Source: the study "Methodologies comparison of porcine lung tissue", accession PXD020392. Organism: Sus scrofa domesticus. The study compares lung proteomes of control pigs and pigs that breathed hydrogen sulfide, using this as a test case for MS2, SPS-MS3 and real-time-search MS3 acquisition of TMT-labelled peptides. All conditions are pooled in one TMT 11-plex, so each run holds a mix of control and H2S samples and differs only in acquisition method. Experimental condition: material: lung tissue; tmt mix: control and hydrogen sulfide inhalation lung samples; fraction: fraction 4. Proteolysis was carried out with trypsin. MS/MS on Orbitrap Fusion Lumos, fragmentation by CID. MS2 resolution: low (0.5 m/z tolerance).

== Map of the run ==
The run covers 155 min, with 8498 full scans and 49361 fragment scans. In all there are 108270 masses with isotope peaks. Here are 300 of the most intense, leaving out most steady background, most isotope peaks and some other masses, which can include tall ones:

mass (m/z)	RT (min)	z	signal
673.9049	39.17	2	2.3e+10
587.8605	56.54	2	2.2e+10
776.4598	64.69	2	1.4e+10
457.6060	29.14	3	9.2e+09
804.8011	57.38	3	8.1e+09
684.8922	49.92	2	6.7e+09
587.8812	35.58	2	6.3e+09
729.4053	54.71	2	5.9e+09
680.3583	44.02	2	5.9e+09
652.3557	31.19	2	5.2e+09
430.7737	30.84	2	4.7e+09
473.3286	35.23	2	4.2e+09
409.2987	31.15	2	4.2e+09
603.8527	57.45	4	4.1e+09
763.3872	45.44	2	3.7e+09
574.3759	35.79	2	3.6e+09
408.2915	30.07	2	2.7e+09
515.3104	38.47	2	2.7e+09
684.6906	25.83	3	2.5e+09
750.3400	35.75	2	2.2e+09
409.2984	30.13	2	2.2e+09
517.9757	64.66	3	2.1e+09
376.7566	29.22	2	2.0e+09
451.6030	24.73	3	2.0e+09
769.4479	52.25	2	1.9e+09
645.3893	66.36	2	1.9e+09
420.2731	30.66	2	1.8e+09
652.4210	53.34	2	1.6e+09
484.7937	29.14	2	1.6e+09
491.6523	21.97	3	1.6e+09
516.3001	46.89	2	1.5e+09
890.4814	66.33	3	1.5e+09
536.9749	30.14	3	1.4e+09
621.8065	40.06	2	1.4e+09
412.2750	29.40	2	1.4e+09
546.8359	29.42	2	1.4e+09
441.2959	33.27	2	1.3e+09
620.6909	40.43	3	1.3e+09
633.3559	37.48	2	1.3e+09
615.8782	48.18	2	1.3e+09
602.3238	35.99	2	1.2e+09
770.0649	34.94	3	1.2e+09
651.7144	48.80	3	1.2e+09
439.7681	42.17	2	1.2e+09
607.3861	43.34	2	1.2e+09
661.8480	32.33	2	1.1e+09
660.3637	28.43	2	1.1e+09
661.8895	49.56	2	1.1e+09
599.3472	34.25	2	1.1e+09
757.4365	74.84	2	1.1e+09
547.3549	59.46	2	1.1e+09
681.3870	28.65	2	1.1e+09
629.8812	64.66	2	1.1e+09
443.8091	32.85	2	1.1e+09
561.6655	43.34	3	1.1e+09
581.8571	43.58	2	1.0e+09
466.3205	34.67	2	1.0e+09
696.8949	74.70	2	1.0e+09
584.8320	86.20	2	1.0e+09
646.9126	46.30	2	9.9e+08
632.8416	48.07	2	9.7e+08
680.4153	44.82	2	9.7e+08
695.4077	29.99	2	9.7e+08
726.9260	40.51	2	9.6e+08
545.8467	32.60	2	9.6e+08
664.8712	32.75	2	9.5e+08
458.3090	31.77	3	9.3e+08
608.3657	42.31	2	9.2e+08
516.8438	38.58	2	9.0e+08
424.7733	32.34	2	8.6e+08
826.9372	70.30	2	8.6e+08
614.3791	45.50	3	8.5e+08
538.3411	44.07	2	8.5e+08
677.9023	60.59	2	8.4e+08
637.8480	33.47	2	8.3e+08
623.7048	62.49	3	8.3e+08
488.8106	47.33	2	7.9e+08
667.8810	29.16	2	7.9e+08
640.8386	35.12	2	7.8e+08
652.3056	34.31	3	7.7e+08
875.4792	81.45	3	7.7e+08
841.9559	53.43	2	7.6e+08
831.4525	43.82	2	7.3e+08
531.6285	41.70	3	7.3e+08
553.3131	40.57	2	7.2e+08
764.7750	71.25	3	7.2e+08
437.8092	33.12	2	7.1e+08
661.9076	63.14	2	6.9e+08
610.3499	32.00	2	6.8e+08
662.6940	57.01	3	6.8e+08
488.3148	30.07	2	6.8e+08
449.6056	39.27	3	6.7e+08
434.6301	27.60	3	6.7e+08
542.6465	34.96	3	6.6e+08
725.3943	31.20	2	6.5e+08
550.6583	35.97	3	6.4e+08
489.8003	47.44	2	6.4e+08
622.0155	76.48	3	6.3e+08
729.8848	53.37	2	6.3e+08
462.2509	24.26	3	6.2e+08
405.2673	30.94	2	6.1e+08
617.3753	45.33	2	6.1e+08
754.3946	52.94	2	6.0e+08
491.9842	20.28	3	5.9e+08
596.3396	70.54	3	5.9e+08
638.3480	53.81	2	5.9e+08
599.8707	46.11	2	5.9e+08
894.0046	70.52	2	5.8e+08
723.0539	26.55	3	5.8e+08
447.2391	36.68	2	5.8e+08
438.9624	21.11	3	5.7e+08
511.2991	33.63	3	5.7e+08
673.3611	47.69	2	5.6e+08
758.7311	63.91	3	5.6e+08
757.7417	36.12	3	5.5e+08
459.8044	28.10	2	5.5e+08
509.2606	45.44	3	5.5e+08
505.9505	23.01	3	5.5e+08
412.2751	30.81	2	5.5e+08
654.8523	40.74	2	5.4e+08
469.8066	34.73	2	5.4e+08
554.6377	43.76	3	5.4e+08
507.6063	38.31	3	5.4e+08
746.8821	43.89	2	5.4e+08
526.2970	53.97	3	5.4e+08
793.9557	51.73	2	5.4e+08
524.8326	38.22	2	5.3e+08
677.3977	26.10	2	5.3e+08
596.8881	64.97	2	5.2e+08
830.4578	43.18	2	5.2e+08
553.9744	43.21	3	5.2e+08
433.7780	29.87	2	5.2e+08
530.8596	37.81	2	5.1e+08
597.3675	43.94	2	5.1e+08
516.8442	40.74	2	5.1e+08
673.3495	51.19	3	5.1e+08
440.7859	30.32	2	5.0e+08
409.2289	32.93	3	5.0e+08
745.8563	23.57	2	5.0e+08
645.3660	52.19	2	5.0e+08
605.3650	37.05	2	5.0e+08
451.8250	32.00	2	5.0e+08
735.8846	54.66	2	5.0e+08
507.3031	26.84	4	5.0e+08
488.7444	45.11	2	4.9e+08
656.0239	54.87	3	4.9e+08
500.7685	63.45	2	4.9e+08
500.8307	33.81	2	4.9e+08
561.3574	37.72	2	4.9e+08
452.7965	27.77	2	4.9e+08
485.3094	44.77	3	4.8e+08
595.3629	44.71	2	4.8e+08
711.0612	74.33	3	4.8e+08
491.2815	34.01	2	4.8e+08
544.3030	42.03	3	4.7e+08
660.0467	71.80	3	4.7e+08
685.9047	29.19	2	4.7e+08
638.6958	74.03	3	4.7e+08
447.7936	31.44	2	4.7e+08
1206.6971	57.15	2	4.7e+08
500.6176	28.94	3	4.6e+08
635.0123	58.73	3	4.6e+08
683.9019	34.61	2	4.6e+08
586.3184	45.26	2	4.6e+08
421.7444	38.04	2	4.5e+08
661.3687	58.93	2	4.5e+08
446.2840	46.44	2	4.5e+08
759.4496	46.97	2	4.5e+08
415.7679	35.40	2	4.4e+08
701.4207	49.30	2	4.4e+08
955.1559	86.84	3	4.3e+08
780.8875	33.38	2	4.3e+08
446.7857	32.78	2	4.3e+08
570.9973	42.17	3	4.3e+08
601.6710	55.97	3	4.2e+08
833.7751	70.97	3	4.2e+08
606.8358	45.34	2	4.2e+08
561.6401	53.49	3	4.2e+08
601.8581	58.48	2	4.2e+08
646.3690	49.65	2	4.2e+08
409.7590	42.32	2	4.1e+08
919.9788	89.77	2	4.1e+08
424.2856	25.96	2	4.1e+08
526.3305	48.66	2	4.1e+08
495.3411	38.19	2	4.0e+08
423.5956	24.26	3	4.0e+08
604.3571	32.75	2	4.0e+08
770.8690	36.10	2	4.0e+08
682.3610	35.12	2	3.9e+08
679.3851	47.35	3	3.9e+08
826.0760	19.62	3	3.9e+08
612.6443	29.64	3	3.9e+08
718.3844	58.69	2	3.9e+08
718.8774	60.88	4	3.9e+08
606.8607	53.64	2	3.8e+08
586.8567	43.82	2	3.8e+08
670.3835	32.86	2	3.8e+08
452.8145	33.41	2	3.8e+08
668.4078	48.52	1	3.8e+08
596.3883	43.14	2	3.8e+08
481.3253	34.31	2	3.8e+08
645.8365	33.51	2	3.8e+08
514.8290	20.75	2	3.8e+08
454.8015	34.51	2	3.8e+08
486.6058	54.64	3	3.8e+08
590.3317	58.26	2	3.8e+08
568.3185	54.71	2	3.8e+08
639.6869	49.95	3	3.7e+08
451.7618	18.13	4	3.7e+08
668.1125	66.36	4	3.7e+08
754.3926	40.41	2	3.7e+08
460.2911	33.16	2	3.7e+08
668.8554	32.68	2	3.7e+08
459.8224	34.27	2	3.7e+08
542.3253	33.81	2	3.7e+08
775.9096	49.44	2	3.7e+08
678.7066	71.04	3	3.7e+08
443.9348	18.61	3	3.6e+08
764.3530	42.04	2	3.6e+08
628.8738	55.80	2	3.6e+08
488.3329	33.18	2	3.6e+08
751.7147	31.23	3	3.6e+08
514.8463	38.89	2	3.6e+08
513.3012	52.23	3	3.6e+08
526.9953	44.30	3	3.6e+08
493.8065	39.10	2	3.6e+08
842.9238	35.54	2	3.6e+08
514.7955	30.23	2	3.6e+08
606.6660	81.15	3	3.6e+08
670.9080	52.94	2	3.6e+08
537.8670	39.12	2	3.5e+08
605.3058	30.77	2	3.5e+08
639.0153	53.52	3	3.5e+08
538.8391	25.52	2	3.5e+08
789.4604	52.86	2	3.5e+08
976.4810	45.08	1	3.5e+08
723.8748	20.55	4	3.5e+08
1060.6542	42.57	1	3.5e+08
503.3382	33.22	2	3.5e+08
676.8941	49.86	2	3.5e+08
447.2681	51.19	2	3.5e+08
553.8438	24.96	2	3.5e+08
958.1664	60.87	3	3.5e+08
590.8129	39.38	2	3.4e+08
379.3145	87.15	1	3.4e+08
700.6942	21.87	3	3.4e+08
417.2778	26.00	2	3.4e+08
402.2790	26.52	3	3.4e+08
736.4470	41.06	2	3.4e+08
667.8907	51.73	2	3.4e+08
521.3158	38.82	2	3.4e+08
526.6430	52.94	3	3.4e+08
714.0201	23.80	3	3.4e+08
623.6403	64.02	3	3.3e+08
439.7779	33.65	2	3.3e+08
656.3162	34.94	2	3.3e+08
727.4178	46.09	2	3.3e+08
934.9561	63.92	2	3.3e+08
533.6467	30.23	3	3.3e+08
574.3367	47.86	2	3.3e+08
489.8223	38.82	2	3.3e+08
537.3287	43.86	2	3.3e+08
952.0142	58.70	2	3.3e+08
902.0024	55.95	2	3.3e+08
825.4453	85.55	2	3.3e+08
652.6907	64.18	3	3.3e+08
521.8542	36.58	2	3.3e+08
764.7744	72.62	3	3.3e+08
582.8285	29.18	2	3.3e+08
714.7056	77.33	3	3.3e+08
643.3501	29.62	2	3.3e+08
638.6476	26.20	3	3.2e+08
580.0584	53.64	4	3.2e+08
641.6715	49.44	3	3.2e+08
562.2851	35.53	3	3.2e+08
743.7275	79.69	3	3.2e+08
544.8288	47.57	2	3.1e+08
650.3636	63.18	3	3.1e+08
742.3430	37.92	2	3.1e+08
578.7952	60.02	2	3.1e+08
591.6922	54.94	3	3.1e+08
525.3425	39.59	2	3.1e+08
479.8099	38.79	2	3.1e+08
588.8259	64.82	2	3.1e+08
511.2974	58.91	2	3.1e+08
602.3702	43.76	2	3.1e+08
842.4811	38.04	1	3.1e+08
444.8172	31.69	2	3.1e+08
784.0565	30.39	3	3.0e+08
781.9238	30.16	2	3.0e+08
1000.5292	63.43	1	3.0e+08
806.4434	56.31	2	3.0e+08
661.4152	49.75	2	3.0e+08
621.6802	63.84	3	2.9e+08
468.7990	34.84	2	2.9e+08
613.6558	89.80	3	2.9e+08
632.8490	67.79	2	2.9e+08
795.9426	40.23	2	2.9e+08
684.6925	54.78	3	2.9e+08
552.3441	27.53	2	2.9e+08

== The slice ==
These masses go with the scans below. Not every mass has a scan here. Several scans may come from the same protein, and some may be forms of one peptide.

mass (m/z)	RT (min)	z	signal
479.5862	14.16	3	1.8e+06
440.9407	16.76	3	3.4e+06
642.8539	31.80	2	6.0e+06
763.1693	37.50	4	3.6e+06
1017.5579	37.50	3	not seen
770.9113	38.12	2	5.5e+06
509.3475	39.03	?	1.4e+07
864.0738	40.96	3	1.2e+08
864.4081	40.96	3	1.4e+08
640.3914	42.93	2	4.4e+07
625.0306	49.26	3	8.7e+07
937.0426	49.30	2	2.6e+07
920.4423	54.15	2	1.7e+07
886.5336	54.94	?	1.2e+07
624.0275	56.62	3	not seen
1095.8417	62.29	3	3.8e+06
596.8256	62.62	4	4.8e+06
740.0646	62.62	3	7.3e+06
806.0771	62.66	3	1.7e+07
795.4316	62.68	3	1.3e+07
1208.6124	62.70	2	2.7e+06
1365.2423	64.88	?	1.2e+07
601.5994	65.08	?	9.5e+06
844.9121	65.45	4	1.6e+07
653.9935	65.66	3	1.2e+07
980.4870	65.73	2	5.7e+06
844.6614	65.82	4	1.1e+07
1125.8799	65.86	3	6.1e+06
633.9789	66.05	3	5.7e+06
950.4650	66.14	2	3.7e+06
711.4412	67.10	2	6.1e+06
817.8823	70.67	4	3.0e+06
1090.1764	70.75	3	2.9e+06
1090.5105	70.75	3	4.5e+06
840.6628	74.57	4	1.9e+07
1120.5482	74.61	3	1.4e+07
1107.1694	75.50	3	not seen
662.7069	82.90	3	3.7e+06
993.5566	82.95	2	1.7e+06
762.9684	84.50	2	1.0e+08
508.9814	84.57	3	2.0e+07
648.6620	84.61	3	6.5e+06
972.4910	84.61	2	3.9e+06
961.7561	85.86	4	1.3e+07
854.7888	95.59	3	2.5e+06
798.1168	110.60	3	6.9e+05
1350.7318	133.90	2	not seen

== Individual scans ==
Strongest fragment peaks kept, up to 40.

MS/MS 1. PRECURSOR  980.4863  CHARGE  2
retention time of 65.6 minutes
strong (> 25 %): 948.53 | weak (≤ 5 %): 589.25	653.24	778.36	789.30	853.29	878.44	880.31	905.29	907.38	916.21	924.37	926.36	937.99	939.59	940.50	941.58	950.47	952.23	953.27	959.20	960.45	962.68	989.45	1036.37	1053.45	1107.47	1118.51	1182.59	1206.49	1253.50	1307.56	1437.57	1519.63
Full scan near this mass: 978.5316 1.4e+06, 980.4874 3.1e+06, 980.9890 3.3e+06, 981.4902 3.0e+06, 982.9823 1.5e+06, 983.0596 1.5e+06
Sequence: [TMT6plex]-FM[Oxidation]ETVAEEALQQYR
Reliability: good, 90%
Other candidates: none in contention
Marked peaks: y6 at 778.36; y7 at 907.38; y9 at 1107.47; y10 at 1206.49; y11 at 1307.56; b7 at 1053.45; b8 at 1182.59; b9 at 1253.50

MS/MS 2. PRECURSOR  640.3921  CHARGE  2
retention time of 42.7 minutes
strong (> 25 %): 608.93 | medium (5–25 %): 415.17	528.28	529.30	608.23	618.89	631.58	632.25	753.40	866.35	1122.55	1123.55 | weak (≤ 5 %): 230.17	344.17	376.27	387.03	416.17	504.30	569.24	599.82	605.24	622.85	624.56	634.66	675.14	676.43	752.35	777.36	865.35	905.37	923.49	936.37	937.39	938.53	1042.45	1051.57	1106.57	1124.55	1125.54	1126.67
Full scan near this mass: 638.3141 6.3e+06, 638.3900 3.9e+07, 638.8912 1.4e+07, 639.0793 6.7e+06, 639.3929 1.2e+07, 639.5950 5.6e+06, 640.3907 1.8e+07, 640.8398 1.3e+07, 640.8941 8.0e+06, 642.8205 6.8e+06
Sequence: [TMT6plex]-NAIFTQK[TMT6plex]
Reliability: good, 90%
Other candidates: none in contention
Marked peaks: y1 at 376.27; y2 at 504.30; y3 at 605.24; y4 at 752.35; b1 at 344.17; b2 at 415.17; b3 at 528.28; precursor-H2O++ at 631.58; precursor-NH3++ at 632.25; b2 isotope at 416.17

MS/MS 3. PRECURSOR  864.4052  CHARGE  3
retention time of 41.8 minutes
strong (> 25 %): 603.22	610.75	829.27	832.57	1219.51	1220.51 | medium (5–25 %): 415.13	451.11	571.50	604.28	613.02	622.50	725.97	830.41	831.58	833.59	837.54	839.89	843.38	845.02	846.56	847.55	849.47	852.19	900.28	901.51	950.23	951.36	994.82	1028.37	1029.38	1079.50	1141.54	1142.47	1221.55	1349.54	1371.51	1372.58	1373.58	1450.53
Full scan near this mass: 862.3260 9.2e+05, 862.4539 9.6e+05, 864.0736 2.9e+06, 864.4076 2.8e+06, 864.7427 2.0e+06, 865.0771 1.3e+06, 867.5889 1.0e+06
Sequence: none found

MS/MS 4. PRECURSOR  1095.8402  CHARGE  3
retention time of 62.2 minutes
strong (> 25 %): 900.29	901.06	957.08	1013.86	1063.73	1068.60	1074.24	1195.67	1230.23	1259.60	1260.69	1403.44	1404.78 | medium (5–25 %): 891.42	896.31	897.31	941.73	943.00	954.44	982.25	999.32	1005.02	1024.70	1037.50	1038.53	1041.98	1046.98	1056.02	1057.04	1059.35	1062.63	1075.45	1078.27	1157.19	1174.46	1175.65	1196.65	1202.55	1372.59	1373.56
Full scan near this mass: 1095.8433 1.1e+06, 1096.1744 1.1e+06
Sequence: [TMT6plex]-VEC[Carbamidomethyl]YDYDNDGSHDLIGTFQTTM[Oxidation]TK[TMT6plex] picked at isotope +1
Reliability: good, 90%
Other candidates: none in contention
Marked peaks: y6 at 954.44; y8 at 1202.55; y9 at 1259.60; y10 at 1372.59; y15++ at 941.73; y16++ at 999.32; y17++ at 1056.02; b5 at 896.31; b6 at 1059.35; b7 at 1174.46; b9 at 1403.44; b13++ at 900.29; b14++ at 957.08; b15++ at 1013.86; b16++ at 1041.98; b19++ at 1230.23; b22++ at 1404.78; b13-H2O++ at 891.42; b5 isotope at 897.31; b7 isotope at 1175.65; y9 isotope at 1260.69; y10 isotope at 1373.56

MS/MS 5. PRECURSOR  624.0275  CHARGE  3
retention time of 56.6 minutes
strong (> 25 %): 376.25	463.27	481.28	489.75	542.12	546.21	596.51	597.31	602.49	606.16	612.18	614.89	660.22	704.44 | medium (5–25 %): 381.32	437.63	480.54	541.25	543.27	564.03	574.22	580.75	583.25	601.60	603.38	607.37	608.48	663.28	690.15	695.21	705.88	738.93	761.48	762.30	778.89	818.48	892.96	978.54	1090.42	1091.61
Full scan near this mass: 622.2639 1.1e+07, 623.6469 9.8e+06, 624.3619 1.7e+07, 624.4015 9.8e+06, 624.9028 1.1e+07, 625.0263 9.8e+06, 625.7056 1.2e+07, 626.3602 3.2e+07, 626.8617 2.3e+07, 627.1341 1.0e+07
Sequence: [TMT6plex]-ASIYQSVITNTSK[TMT6plex]
Reliability: firm, 99%
Other candidates: none in contention
Marked peaks: y1 at 376.25; y2 at 463.27; b7 at 978.54; b7++ at 489.75; b8 at 1091.61; b8++ at 546.21; b11++ at 704.44; y5-H2O at 761.48; b12-H2O++ at 738.93

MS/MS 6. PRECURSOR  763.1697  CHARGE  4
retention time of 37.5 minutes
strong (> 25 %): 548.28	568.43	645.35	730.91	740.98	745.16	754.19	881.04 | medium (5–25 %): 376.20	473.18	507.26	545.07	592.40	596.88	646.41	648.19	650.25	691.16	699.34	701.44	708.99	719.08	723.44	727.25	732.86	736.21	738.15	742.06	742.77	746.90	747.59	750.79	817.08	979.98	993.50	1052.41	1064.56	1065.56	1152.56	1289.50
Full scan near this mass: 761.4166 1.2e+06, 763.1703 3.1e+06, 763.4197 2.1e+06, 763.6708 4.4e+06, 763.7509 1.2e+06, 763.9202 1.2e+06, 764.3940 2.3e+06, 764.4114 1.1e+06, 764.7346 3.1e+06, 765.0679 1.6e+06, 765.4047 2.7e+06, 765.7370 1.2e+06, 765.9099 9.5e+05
Sequence: [TMT6plex]-NK[TMT6plex]EPPAPAQQLQPQPAAAQGPEPAR
Reliability: good, 90%
Other candidates: none in contention
Marked peaks: y7 at 754.19; y11 at 1064.56; y13 at 1289.50; y13++ at 645.35; b2 at 701.44; b6++ at 548.28; b11++ at 817.08; b12++ at 881.04; b14++ at 993.50; y7-H2O at 736.21; y12++ or b7++ at 596.88; y11 isotope at 1065.56

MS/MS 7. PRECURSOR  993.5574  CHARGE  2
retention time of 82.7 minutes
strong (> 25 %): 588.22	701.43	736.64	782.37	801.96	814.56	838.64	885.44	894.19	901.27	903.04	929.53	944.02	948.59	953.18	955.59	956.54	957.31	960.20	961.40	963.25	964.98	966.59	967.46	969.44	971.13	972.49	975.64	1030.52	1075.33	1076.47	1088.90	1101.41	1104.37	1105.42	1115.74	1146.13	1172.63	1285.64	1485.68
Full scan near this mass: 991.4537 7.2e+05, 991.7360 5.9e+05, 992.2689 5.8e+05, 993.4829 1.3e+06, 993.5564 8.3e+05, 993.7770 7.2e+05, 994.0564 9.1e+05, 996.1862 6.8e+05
Sequence: [TMT6plex]-SAISLLAAEEEINQLR
Reliability: good, 90%
Other candidates: none in contention
Marked peaks: y7 at 901.27; y8 at 1030.52; y9 at 1101.41; y10 at 1172.63; y11 at 1285.64; y13 at 1485.68; b4 at 588.22; b5 at 701.43; b6 at 814.56; b7 at 885.44

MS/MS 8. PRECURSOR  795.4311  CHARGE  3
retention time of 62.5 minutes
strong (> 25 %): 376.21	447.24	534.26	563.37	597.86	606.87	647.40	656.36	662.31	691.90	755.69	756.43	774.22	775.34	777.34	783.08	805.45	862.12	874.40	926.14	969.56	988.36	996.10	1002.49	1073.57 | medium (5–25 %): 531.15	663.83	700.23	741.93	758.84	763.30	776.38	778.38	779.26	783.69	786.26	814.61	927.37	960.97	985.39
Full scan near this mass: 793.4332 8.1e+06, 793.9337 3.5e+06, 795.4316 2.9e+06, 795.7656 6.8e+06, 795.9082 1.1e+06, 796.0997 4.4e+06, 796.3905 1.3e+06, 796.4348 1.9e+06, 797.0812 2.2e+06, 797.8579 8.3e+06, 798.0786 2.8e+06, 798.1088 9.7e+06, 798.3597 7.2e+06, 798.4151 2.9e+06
Sequence: [TMT6plex]-ADDSGLAEHSVAQVLQSAK[TMT6plex]
Reliability: firm, 99%
Other candidates: none in contention
Marked peaks: y1 at 376.21; y2 at 447.24; y3 at 534.26; y4 at 662.31; y5 at 775.34; y6 at 874.40; y7 at 1002.49; y8 at 1073.57; y12++ at 763.30; b3 at 531.15; b8 at 988.36; b9++ at 563.37; b10++ at 606.87; b11++ at 656.36; b12++ at 691.90; b13++ at 755.69; b14++ at 805.45; b15++ at 862.12; b16++ at 926.14; b17++ at 969.56; b10-H2O++ at 597.86; b11-H2O++ at 647.40; b18-H2O++ at 996.10; b17-NH3++ or b17-H2O++ at 960.97; y17++ or y7-NH3 at 985.39; y5 isotope at 776.38

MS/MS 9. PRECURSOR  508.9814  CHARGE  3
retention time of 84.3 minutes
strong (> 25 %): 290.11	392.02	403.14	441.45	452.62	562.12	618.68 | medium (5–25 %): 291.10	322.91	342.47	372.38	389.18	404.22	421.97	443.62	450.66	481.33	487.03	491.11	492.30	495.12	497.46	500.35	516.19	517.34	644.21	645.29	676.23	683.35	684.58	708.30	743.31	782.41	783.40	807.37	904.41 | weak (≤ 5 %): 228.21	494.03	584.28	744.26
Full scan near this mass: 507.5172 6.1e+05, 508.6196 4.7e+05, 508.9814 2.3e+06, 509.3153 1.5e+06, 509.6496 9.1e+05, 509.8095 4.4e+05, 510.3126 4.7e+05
Sequence: [TMT6plex]-SLPGVVVQLLDR
Reliability: firm, 99%
Other candidates: none in contention
Marked peaks: y2 at 290.11; y3 at 403.14; y4 at 516.19; y5 at 644.21; y6 at 743.31; y6++ at 372.38; y7++ at 421.97; b4 at 584.28; b5 at 683.35; b6 at 782.41; b6++ at 392.02; b7++ at 441.45; b9++ at 562.12; b10++ at 618.68; y3 isotope at 404.22; y5 isotope at 645.29; y6 isotope at 744.26

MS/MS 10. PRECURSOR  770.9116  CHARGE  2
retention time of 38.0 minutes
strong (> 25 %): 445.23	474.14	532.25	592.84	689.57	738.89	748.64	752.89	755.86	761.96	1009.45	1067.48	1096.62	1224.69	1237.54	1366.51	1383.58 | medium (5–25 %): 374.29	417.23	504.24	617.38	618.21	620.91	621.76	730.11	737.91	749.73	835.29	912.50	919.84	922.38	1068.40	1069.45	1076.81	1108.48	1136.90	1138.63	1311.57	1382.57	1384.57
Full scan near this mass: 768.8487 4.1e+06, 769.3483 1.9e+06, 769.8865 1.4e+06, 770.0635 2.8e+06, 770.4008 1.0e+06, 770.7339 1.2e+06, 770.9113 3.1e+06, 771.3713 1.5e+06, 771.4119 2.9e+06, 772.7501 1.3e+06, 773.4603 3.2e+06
Sequence: [TMT6plex]-SGASPPPVSELDR
Reliability: firm, 99%
Other candidates: none in contention
Marked peaks: y8 at 912.50; y9 at 1009.45; y10 at 1096.62; y12 at 1224.69; b2 at 374.29; b3 at 445.23; b8 at 922.38; b10 at 1138.63; b12 at 1366.51; a3 at 417.23; a4 at 504.24; y4 or b4 at 532.25; precursor-H2O++ at 761.96

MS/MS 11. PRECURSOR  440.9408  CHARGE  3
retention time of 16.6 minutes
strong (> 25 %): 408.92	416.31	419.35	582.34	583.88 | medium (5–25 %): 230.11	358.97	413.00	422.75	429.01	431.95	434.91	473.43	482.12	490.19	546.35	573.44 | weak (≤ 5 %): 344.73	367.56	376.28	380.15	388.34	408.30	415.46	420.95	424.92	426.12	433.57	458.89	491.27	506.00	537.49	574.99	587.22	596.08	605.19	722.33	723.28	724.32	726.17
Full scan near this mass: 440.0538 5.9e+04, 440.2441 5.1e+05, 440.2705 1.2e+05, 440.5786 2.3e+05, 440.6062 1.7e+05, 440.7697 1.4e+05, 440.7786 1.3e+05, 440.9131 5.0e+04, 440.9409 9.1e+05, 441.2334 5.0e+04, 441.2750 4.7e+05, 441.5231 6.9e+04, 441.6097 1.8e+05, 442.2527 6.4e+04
Sequence: [TMT6plex]-M[Oxidation]LREGLK[TMT6plex]
Reliability: speculative, 25%
Other candidates: [TMT6plex]-ELM[Oxidation]RIGK[TMT6plex] (speculative, 25%)
Another sequence also explains some of the peaks.
Marked peaks (best match): y1 at 376.28; y3 at 546.35; y5++ at 416.31; b2 at 490.19; b4++ at 388.34; precursor-H2O+++ at 434.91; b2 isotope at 491.27

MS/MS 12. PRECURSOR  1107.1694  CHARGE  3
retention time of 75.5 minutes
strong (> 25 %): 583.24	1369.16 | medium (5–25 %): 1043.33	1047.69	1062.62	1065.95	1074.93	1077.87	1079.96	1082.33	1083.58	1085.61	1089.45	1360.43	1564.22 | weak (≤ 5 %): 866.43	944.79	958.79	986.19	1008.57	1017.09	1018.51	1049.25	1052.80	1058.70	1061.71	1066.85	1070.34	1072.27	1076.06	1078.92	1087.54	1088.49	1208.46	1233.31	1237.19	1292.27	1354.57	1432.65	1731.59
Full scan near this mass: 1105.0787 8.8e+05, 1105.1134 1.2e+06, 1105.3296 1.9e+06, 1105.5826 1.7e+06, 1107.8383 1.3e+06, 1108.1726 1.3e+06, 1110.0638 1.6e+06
Sequence: [Acetyl]-GDFQDNEERLEENLGVQDYEDQAPPTIR
Reliability: tentative, 60%
Other candidates: none in contention
Marked peaks: y5 at 583.24; y12 at 1432.65; b14 at 1731.59; b14++ at 866.43; b18++ at 1065.95; b23++ at 1369.16; y22-H2O++ at 1292.27; b27-H2O++ at 1564.22

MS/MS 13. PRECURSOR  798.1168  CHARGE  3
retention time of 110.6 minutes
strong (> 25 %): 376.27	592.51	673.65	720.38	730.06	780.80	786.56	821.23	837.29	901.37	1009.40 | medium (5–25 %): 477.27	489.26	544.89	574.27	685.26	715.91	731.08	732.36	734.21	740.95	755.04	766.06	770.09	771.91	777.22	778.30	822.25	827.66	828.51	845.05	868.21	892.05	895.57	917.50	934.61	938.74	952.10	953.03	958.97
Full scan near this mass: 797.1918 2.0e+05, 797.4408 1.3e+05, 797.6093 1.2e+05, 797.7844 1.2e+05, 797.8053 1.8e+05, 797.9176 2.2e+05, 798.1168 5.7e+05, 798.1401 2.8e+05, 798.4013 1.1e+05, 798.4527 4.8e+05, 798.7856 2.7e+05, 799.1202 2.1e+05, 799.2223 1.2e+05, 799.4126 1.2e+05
Sequence: [TMT6plex]-IQLFEEVQELLTQDTK[TMT6plex]
Reliability: good, 90%
Other candidates: none in contention
Marked peaks: y1 at 376.27; y2 at 477.27; y3 at 592.51; y4 at 720.38; y5 at 821.23; y6 at 934.61; b9++ at 673.65; b10++ at 730.06; b11++ at 786.56; b12++ at 837.29; b13++ at 901.37; b14++ at 958.97; b15++ at 1009.40; y3-H2O at 574.27; y6-NH3 at 917.50; b13-H2O++ at 892.05; y5 isotope at 822.25

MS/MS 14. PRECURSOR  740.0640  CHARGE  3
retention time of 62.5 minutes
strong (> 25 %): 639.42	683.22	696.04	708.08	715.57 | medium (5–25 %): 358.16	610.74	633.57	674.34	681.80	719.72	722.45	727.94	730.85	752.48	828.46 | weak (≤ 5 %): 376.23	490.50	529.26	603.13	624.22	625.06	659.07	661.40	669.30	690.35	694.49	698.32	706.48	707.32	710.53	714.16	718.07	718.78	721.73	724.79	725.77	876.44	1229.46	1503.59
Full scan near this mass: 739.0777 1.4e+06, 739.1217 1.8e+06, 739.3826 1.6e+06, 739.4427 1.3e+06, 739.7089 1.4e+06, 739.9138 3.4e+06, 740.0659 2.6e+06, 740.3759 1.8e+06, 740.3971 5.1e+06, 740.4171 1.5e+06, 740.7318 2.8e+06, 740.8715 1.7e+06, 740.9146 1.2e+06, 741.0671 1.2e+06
Sequence: [TMT6plex]-WFNHENYGLIPQNK[TMT6plex]
Reliability: firm, 99%
Other candidates: none in contention
Marked peaks: y1 at 376.23; y4 at 715.57; b6++ at 529.26; b7++ at 610.74; b8++ at 639.42; b9++ at 696.04; b10 at 1503.59; b10++ at 752.48; y4-NH3 at 698.32

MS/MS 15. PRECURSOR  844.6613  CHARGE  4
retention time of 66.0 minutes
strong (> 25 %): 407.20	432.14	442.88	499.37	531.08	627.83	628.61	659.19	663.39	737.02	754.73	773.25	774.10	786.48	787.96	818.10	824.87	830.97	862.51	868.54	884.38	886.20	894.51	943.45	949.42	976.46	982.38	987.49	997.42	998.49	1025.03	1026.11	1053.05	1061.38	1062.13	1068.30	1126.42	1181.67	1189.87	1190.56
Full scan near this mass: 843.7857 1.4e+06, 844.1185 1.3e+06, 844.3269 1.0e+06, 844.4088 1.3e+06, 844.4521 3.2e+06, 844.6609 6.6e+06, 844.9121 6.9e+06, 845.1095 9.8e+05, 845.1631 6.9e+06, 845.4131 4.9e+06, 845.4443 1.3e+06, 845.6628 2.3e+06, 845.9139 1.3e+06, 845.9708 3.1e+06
Sequence: [TMT6plex]-AQGAAQGAIQEAM[Oxidation]VDTQDTEQTLNQVQER
Reliability: good, 90%
Other candidates: none in contention
Marked peaks: y3 at 432.14; y4 at 531.08; y5 at 659.19; y6 at 773.25; y7 at 886.20; y8 at 987.49; y17++ at 1026.11; y18++ at 1061.38; y19++ at 1126.42; y20++ at 1189.87; b8 at 884.38; b9 at 997.42; b14++ at 786.48; b16++ at 894.51; y6 isotope at 774.10; b9 isotope at 998.49

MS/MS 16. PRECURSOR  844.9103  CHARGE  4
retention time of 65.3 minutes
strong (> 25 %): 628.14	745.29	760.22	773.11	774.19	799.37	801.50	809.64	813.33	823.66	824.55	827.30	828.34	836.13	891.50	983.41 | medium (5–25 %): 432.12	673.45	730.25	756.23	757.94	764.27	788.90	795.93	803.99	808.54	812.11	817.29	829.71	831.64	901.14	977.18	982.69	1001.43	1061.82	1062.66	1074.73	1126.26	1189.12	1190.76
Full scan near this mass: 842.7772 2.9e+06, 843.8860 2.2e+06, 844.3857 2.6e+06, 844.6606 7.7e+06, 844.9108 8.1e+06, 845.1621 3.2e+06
Sequence: unassigned

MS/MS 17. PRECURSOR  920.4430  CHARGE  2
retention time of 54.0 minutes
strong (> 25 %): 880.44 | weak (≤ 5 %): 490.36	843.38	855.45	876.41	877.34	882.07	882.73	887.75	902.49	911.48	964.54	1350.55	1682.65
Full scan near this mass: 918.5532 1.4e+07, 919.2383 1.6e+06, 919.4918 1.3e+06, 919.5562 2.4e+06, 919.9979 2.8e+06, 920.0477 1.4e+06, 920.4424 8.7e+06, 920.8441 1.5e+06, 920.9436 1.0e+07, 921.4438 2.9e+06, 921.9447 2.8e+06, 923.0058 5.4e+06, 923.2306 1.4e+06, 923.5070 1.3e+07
Sequence: [TMT6plex]-LQ[Deamidated]ELEGTYEENER
Reliability: tentative, 55%
Other candidates: none in contention
Marked peaks: b5 at 843.38; y11-H2O at 1350.55

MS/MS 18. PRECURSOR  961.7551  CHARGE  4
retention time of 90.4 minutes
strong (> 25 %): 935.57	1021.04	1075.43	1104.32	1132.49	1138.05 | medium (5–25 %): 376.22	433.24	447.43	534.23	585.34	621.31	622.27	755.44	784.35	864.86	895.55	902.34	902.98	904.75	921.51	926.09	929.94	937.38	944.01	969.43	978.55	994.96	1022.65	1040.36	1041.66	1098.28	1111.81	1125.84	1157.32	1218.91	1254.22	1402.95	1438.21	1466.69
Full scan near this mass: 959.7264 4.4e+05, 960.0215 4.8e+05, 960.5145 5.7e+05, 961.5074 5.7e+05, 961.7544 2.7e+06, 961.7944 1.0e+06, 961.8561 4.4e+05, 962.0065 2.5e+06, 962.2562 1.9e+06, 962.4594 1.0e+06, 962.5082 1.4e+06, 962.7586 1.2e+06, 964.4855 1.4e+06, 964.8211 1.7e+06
Sequence: [TMT6plex]-FGAFHSPALEDADFDGK[TMT6plex]PMVLVAGQYSTGK[TMT6plex] picked at isotope +1
Reliability: good, 90%
Other candidates: none in contention
Marked peaks: y1 at 376.22; y2 at 433.24; y3 at 534.23; y4 at 621.31; y5 at 784.35; y7 at 969.43; y8 at 1040.36; b17++ at 1132.49; b21+++ at 902.34; b22+++ at 935.57; b23++ at 1438.21; b24++ at 1466.69; b27+++ at 1104.32; b28+++ at 1138.05; y4 isotope at 622.27

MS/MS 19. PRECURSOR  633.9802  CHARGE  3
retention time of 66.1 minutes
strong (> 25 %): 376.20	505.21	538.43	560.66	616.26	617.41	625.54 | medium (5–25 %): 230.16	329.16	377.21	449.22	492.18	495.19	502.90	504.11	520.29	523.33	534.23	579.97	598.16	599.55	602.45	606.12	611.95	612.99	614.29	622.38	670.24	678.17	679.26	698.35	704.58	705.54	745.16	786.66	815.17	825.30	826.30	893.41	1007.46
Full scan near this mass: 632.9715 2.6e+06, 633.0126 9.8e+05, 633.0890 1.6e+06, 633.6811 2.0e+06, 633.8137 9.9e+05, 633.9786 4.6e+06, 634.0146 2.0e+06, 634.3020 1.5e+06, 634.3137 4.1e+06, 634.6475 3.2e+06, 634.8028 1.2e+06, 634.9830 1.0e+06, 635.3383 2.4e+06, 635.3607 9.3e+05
Sequence: [TMT6plex]-AALEQDM[Oxidation]AFWYGPR
Reliability: good, 90%
Other candidates: none in contention
Marked peaks: y3 at 329.16; y4 at 492.18; y5 at 678.17; y6 at 825.30; y7++ at 449.22; y9++ at 579.97; b4 at 614.29; b7++ at 502.90; b8++ at 538.43; b9++ at 611.95; b10++ at 704.58; b11++ at 786.66; b12++ at 815.17; y5 isotope at 679.26; y6 isotope at 826.30

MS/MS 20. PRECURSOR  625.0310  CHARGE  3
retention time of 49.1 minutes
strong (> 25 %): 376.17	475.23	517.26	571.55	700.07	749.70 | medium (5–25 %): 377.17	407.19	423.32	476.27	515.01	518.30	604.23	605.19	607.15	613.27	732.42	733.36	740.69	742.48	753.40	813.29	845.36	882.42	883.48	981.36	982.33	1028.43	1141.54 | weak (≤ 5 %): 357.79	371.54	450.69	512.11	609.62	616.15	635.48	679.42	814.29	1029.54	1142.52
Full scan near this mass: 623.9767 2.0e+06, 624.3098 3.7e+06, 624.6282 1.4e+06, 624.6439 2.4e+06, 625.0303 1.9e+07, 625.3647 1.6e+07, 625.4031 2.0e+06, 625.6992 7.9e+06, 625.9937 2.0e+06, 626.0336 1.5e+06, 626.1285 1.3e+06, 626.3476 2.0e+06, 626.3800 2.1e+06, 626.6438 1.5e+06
Sequence: [TMT6plex]-SSIPGAASQIQEVK[TMT6plex]
Reliability: firm, 99%
Other candidates: none in contention
Marked peaks: y1 at 376.17; y2 at 475.23; y3 at 604.23; y4 at 732.42; y5 at 845.36; y5++ at 423.32; b3 at 517.26; b7 at 813.29; b7++ at 407.19; b8++ at 450.69; b9 at 1028.43; b9++ at 515.01; b10 at 1141.54; b10++ at 571.55; b11++ at 635.48; b12++ at 700.07; b13++ at 749.70; b8-H2O at 882.42; y1 isotope at 377.17; y2 isotope at 476.27; b3 isotope at 518.30; y3 isotope at 605.19; y4 isotope at 733.36; b8-H2O isotope at 883.48; b9 isotope at 1029.54; b10 isotope at 1142.52

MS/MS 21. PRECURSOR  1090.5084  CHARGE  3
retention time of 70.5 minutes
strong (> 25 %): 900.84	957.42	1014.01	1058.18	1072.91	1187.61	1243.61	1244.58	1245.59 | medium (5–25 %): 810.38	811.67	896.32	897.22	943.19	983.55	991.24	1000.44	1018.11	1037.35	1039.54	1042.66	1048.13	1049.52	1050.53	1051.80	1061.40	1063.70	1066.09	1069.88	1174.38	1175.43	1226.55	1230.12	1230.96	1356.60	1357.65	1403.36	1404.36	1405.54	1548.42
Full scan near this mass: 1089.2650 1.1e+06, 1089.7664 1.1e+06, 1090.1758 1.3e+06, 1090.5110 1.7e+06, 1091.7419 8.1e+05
Sequence: [TMT6plex]-VEC[Carbamidomethyl]YDYDN[Deamidated]DGSHDLIGTFQTTMTK[TMT6plex]
Reliability: fair, 70%
Other candidates: none in contention
Marked peaks: y5 at 810.38; y9 at 1243.61; y10 at 1356.60; y16++ at 991.24; y19++ at 1187.61; b5 at 896.32; b7 at 1174.38; b9 at 1404.36; b11 at 1548.42; b13++ at 900.84; b14++ at 957.42; b15++ at 1014.01; b16++ at 1042.66; b19++ at 1230.96; y9-NH3 at 1226.55; y17-H2O++ at 1039.54; b5 isotope at 897.22; y9 isotope at 1244.58; y10 isotope at 1357.65; b9 isotope at 1405.54

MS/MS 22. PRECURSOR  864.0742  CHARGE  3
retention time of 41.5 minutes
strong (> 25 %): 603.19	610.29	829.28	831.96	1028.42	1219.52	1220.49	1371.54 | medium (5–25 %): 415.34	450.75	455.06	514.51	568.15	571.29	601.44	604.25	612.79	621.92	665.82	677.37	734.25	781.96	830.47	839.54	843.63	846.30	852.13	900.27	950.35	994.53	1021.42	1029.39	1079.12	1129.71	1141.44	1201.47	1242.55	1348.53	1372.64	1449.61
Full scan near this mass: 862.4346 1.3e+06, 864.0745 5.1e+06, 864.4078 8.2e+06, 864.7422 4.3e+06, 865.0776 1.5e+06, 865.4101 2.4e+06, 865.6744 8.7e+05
Sequence: [TMT6plex]-EEDPEAQLTEPTATDYHTASR
Reliability: firm, 99%
Other candidates: none in contention
Marked peaks: y5 at 571.29; y6 at 734.25; y8 at 950.35; y9 at 1021.42; y11 at 1219.52; y11++ at 610.29; y12 at 1348.53; y13 at 1449.61; y14++ at 781.96; y15++ at 846.30; y18++ at 994.53; b3 at 603.19; b5 at 829.28; b5++ at 415.34; b6 at 900.27; b7 at 1028.42; b8 at 1141.44; b9 at 1242.55; b9++ at 621.92; b10 at 1371.54; b17++ at 1079.12; b18++ at 1129.71; y11-H2O at 1201.47; y11-H2O++ at 601.44; y12-H2O++ at 665.82; b10-H2O++ at 677.37; b3 isotope at 604.25; b5 isotope at 830.47; b7 isotope at 1029.39; y11 isotope at 1220.49; b10 isotope at 1372.64

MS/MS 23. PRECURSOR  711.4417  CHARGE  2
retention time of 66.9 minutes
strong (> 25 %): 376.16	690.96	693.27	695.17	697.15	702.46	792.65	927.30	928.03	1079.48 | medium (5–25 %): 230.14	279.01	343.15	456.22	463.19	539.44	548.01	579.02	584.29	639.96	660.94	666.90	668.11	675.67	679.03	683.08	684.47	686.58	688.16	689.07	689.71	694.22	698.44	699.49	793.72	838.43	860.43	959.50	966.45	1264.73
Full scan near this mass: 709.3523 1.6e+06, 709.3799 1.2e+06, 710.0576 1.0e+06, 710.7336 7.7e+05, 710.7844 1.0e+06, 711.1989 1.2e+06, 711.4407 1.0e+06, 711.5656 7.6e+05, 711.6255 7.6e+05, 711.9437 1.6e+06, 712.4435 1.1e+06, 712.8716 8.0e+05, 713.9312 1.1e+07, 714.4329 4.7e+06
Sequence: [TMT6plex]-IIQEFVSK[TMT6plex]
Reliability: firm, 99%
Other candidates: none in contention
Marked peaks: y1 at 376.16; y2 at 463.19; y5 at 838.43; y6 at 966.45; y7 at 1079.48; b1 at 343.15; b2 at 456.22; b3 at 584.29; b5 at 860.43; b6 at 959.50; precursor-H2O++ at 702.46

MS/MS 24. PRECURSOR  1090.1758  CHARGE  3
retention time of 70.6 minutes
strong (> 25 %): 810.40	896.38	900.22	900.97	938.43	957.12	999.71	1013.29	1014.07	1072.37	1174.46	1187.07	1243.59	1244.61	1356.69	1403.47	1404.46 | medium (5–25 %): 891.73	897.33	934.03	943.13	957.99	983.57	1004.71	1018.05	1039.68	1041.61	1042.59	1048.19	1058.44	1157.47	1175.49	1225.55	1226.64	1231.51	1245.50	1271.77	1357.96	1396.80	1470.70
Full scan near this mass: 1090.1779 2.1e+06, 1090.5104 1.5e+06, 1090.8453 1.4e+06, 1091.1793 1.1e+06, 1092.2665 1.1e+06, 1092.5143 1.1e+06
Sequence: [TMT6plex]-VEC[Carbamidomethyl]YDYDNDGSHDLIGTFQTTMTK[TMT6plex]
Reliability: firm, 99%
Other candidates: none in contention
Marked peaks: y5 at 810.40; y6 at 938.43; y9 at 1243.59; y10 at 1356.69; y17++ at 1048.19; y19++ at 1187.07; y23++ at 1470.70; b5 at 896.38; b7 at 1174.46; b9 at 1403.47; b13++ at 900.22; b14++ at 957.12; b15++ at 1013.29; b22++ at 1396.80; y9-H2O at 1225.55; b5 isotope at 897.33; b7 isotope at 1175.49; b9 isotope at 1404.46

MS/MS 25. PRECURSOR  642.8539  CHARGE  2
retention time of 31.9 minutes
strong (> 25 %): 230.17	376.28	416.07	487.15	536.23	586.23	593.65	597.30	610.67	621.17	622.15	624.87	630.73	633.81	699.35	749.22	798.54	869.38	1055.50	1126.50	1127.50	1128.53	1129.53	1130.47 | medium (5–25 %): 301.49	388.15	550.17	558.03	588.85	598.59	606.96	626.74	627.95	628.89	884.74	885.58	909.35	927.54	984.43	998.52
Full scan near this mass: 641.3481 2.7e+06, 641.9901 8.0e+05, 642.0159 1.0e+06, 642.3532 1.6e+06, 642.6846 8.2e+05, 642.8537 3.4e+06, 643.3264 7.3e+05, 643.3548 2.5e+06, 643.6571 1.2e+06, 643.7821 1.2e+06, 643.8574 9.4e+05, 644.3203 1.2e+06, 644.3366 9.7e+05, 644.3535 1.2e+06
Sequence: [TMT6plex]-GEAVYC[Carbamidomethyl]K[TMT6plex]
Reliability: firm, 99%
Other candidates: none in contention
Marked peaks: y1 at 376.28; y2 at 536.23; y3 at 699.35; y4 at 798.54; y5 at 869.38; y6 at 998.52; b2 at 416.07; b3 at 487.15; b4 at 586.23; b5 at 749.22; b6 at 909.35; a2 at 388.15; precursor-H2O++ at 633.81

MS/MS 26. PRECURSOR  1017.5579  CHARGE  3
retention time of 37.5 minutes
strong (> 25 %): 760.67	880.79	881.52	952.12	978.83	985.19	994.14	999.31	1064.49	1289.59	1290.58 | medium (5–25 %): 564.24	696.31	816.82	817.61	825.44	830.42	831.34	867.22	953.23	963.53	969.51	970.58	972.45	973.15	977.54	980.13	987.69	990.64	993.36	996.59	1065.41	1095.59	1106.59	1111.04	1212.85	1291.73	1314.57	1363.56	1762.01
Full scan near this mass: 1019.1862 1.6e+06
Sequence: [TMT6plex]-NK[TMT6plex]EPPAPAQQLQPQPAAAQGPEPAR picked at isotope +1
Reliability: good, 85%
Other candidates: none in contention
Marked peaks: y8 at 825.44; y11 at 1064.49; y13 at 1289.59; y22++ at 1111.04; b3 at 830.42; b6 at 1095.59; b9++ at 696.31; b10++ at 760.67; b11++ at 816.82; b12++ at 880.79; b14++ at 993.36; b19++ at 1212.85; a5 at 996.59; b3 isotope at 831.34; y11 isotope at 1065.41; y13 isotope at 1290.58

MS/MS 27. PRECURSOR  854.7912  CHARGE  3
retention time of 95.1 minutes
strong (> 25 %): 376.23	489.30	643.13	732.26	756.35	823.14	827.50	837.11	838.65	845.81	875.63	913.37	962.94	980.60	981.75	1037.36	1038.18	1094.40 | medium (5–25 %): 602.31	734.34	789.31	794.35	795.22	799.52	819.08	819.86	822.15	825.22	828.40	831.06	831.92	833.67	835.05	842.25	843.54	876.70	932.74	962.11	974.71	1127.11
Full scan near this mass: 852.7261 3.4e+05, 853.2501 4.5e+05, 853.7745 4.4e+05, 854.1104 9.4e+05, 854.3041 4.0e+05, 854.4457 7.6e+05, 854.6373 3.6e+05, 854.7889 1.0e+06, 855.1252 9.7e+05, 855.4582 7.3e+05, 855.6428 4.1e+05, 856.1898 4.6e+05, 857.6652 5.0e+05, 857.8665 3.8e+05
Sequence: [TMT6plex]-FLELLPNDSDYYNM[Oxidation]LLK[TMT6plex]
Reliability: good, 90%
Other candidates: none in contention
Marked peaks: y1 at 376.23; y2 at 489.30; y3 at 602.31; b4 at 732.26; b16++ at 1094.40; b5-H2O at 827.50; b15++ or y15++ at 1037.36; b5-H2O isotope at 828.40

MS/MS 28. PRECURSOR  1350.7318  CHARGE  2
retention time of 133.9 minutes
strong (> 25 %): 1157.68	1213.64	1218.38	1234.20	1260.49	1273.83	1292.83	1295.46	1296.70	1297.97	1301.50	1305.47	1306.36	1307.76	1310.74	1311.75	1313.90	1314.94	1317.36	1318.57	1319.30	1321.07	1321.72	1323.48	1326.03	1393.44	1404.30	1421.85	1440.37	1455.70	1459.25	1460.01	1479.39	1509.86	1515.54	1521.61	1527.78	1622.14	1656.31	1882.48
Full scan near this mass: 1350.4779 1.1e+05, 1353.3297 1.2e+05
Sequence: no reliable match

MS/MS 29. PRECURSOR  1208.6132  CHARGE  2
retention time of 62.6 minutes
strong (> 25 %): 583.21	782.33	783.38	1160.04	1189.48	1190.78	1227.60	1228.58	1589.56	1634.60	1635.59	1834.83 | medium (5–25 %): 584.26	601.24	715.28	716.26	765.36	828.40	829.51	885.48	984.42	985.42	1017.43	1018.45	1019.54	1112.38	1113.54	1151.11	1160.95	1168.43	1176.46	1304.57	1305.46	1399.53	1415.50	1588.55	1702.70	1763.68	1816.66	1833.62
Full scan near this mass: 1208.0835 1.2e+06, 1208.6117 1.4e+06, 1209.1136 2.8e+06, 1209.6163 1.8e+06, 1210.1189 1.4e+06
Sequence: [TMT6plex]-LEENLGVQDYEDQAPPTIR
Reliability: firm, 99%
Other candidates: none in contention
Marked peaks: y5 at 583.21; y7 at 782.33; y10 at 1189.48; y11 at 1304.57; y14 at 1588.55; b3 at 601.24; b4 at 715.28; b5 at 828.40; b6 at 885.48; b7 at 984.42; b8 at 1112.38; b9 at 1227.60; b12 at 1634.60; b14 at 1833.62; y7-NH3 at 765.36; y12-NH3 at 1415.50; b14-NH3 at 1816.66; y5 isotope at 584.26; b4 isotope at 716.26; b5 isotope at 829.51; b8 isotope at 1113.54

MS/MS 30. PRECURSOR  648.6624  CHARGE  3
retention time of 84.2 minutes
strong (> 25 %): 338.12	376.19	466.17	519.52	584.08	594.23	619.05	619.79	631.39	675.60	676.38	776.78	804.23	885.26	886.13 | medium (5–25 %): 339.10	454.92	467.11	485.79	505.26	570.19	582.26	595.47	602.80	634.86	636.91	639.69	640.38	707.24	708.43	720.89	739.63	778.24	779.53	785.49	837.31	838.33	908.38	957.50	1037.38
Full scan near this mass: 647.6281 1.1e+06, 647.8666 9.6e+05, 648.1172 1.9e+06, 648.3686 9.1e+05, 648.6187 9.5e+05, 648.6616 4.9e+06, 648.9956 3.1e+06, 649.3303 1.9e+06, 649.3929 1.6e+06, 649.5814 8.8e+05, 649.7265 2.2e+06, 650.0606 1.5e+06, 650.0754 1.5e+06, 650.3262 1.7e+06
Sequence: [TMT6plex]-FMETVAEEALQQYR
Reliability: firm, 99%
Other candidates: none in contention
Marked peaks: y2 at 338.12; y3 at 466.17; y4 at 594.23; y5 at 707.24; y6 at 778.24; b5 at 837.31; b6 at 908.38; b7 at 1037.38; b7++ at 519.52; b8++ at 584.08; b9++ at 619.79; b10++ at 675.60; b12++ at 804.23; b13++ at 885.26; y3 isotope at 467.11; y5 isotope at 708.43

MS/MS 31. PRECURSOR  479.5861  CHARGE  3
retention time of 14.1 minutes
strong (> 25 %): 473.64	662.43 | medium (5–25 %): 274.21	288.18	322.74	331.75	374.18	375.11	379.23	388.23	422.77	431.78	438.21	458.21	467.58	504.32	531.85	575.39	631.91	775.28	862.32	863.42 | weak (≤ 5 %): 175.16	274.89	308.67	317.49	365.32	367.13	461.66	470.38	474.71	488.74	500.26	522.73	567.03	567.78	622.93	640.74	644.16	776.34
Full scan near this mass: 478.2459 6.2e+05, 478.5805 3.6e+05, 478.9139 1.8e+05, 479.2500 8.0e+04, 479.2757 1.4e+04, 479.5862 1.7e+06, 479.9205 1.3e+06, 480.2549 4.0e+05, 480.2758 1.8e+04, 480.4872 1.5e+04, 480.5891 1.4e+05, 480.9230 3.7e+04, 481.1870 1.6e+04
Sequence: [TMT6plex]-HAHSLSAEAER
Reliability: firm, 99%
Other candidates: none in contention
Marked peaks: y1 at 175.16; y4 at 504.32; y9++ at 500.26; b1 at 367.13; b2 at 438.21; b7++ at 467.58; b8++ at 531.85; b10++ at 631.91; b7-H2O++ at 458.21; y5++ or b3++ at 288.18; y6-H2O++ or b4-H2O++ at 322.74; y6++ or b4++ at 331.75; b5-H2O++ or y7-H2O++ at 379.23; y7++ or b5++ at 388.23; b6-H2O++ or y8-H2O++ at 422.77; y8++ or b6++ at 431.78; b3 or y5 at 575.39; b4 or y6 at 662.43; y7 or b5 at 775.28; y8 or b6 at 862.32; precursor-H2O+++ at 473.64

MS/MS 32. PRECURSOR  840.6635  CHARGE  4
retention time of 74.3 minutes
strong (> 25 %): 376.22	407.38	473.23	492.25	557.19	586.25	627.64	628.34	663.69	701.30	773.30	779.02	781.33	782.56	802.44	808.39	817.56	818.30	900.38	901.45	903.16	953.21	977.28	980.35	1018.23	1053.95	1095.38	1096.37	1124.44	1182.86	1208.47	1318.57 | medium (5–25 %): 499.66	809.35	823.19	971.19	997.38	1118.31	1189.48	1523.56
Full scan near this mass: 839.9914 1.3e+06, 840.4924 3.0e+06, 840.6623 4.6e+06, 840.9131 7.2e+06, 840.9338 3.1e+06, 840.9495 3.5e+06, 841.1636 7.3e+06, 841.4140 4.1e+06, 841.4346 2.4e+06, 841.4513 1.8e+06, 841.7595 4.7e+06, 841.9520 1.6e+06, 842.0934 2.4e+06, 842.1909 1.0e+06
Against scan 15, this peptide measures about 15.99 Da lighter. The peaks in common include scan 15's b9 and y6. Shifted by that mass, divided by the ion's charge: scan 15's y17++ to 1018.23, y19++ to 1118.31.
Sequence: [TMT6plex]-AQGAAQGAIQEAMVDTQDTEQTLNQVQER
Reliability: good, 90%
Other candidates: none in contention
Marked peaks: y6 at 773.30; y15++ at 903.16; y17++ at 1018.23; y18++ at 1053.95; y19++ at 1118.31; b4 at 557.19; b5 at 628.34; b7++ at 407.38; b9 at 997.38

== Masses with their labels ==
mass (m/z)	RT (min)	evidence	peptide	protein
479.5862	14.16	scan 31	[TMT6plex]-HAHSLSAEAER	LAMB2
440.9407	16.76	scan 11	[TMT6plex]-M[Oxidation]LREGLK[TMT6plex] (only a guess)	TMEM165, if the peptide is right
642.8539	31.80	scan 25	[TMT6plex]-GEAVYC[Carbamidomethyl]K[TMT6plex]	CAT
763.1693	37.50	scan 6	[TMT6plex]-NK[TMT6plex]EPPAPAQQLQPQPAAAQGPEPAR	TMEM165
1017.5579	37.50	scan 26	[TMT6plex]-NK[TMT6plex]EPPAPAQQLQPQPAAAQGPEPAR picked at isotope +1	TMEM165
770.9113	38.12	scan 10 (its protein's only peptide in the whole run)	[TMT6plex]-SGASPPPVSELDR	TMEM160 (rests on one peptide)
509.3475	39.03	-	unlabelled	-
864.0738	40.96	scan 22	[TMT6plex]-EEDPEAQLTEPTATDYHTASR	Anion exchange protein (A0A4X1THZ4)
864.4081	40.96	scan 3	unlabelled	-
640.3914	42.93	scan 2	[TMT6plex]-NAIFTQK[TMT6plex]	Flavin-containing monooxygenase (A0A8D1QH68)
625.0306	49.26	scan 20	[TMT6plex]-SSIPGAASQIQEVK[TMT6plex]	Anion exchange protein (A0A4X1THZ4)
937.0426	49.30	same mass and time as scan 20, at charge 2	[TMT6plex]-SSIPGAASQIQEVK[TMT6plex]	Anion exchange protein (A0A4X1THZ4)
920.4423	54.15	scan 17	[TMT6plex]-LQ[Deamidated]ELEGTYEENER (uncertain)	LAMB2, if the peptide is right
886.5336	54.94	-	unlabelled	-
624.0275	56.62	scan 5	[TMT6plex]-ASIYQSVITNTSK[TMT6plex]	Flavin-containing monooxygenase (A0A8D1QH68)
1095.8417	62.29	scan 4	[TMT6plex]-VEC[Carbamidomethyl]YDYDNDGSHDLIGTFQTTM[Oxidation]TK[TMT6plex] picked at isotope +1	WWP1
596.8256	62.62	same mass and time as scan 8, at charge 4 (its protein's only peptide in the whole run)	[TMT6plex]-ADDSGLAEHSVAQVLQSAK[TMT6plex]	COPZ2 (rests on one peptide)
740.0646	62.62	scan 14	[TMT6plex]-WFNHENYGLIPQNK[TMT6plex]	Flavin-containing monooxygenase (A0A8D1QH68)
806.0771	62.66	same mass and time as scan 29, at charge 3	[TMT6plex]-LEENLGVQDYEDQAPPTIR	Anion exchange protein (A0A4X1THZ4)
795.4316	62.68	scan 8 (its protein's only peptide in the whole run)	[TMT6plex]-ADDSGLAEHSVAQVLQSAK[TMT6plex]	COPZ2 (rests on one peptide)
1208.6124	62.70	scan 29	[TMT6plex]-LEENLGVQDYEDQAPPTIR	Anion exchange protein (A0A4X1THZ4)
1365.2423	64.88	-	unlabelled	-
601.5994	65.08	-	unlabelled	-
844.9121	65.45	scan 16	unlabelled	-
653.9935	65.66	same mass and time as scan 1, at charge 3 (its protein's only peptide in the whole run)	[TMT6plex]-FM[Oxidation]ETVAEEALQQYR	CLU (rests on one peptide)
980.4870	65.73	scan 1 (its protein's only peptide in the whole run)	[TMT6plex]-FM[Oxidation]ETVAEEALQQYR	CLU (rests on one peptide)
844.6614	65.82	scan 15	[TMT6plex]-AQGAAQGAIQEAM[Oxidation]VDTQDTEQTLNQVQER	LAMB2
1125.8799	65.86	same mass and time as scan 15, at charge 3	[TMT6plex]-AQGAAQGAIQEAM[Oxidation]VDTQDTEQTLNQVQER	LAMB2
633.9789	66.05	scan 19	[TMT6plex]-AALEQDM[Oxidation]AFWYGPR	HMOX1
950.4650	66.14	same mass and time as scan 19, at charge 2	[TMT6plex]-AALEQDM[Oxidation]AFWYGPR	HMOX1
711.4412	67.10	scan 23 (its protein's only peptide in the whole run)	[TMT6plex]-IIQEFVSK[TMT6plex]	DNA mismatch repair protein (A0A480QJ35) (rests on one peptide)
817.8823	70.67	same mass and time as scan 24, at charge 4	[TMT6plex]-VEC[Carbamidomethyl]YDYDNDGSHDLIGTFQTTMTK[TMT6plex]	WWP1
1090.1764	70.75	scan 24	[TMT6plex]-VEC[Carbamidomethyl]YDYDNDGSHDLIGTFQTTMTK[TMT6plex]	WWP1
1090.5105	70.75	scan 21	[TMT6plex]-VEC[Carbamidomethyl]YDYDN[Deamidated]DGSHDLIGTFQTTMTK[TMT6plex] (uncertain)	WWP1, if the peptide is right
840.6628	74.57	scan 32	[TMT6plex]-AQGAAQGAIQEAMVDTQDTEQTLNQVQER	LAMB2
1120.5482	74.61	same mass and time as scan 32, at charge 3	[TMT6plex]-AQGAAQGAIQEAMVDTQDTEQTLNQVQER	LAMB2
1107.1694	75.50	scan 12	[Acetyl]-GDFQDNEERLEENLGVQDYEDQAPPTIR (uncertain)	Anion exchange protein (A0A4X1THZ4), if the peptide is right
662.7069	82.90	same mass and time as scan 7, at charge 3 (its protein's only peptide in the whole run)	[TMT6plex]-SAISLLAAEEEINQLR	SPATA18 (rests on one peptide)
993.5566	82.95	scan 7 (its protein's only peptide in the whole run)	[TMT6plex]-SAISLLAAEEEINQLR	SPATA18 (rests on one peptide)
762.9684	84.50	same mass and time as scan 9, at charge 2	[TMT6plex]-SLPGVVVQLLDR	Anion exchange protein (A0A4X1THZ4)
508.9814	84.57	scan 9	[TMT6plex]-SLPGVVVQLLDR	Anion exchange protein (A0A4X1THZ4)
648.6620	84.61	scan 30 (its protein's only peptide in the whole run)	[TMT6plex]-FMETVAEEALQQYR	CLU (rests on one peptide)
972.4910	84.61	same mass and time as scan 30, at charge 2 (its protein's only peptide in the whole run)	[TMT6plex]-FMETVAEEALQQYR	CLU (rests on one peptide)
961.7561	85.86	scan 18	[TMT6plex]-FGAFHSPALEDADFDGK[TMT6plex]PMVLVAGQYSTGK[TMT6plex] picked at isotope +1	EHD2
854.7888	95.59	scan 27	[TMT6plex]-FLELLPNDSDYYNM[Oxidation]LLK[TMT6plex]	AP2B1
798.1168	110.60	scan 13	[TMT6plex]-IQLFEEVQELLTQDTK[TMT6plex]	HMOX1
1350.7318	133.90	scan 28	unlabelled	-

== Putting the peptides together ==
- Scans 2, 5 and 14: 3 peptides of Flavin-containing monooxygenase (A0A8D1QH68). These scans cover residues 52-64, 263-276 and 486-492 of its 535 residues.
- Scans 9, 20, 22 and 29: 4 peptides of Anion exchange protein (A0A4X1THZ4). These scans cover residues 11-50, 133-144 and 755-768 of its 923 residues. Scan 12 may belong here too.
- Scans 13 and 19: 2 peptides of Heme oxygenase 1 (HMOX1, P32394). These scans cover residues 87-100 and 211-226 of its 288 residues.
- Scans 15, 31 and 32: 2 peptides of Laminin subunit beta-2 (LAMB2, A0A8D0Q8X1). These scans cover residues 1423-1433 and 1705-1733 of its 1886 residues. Scan 17 may belong here too.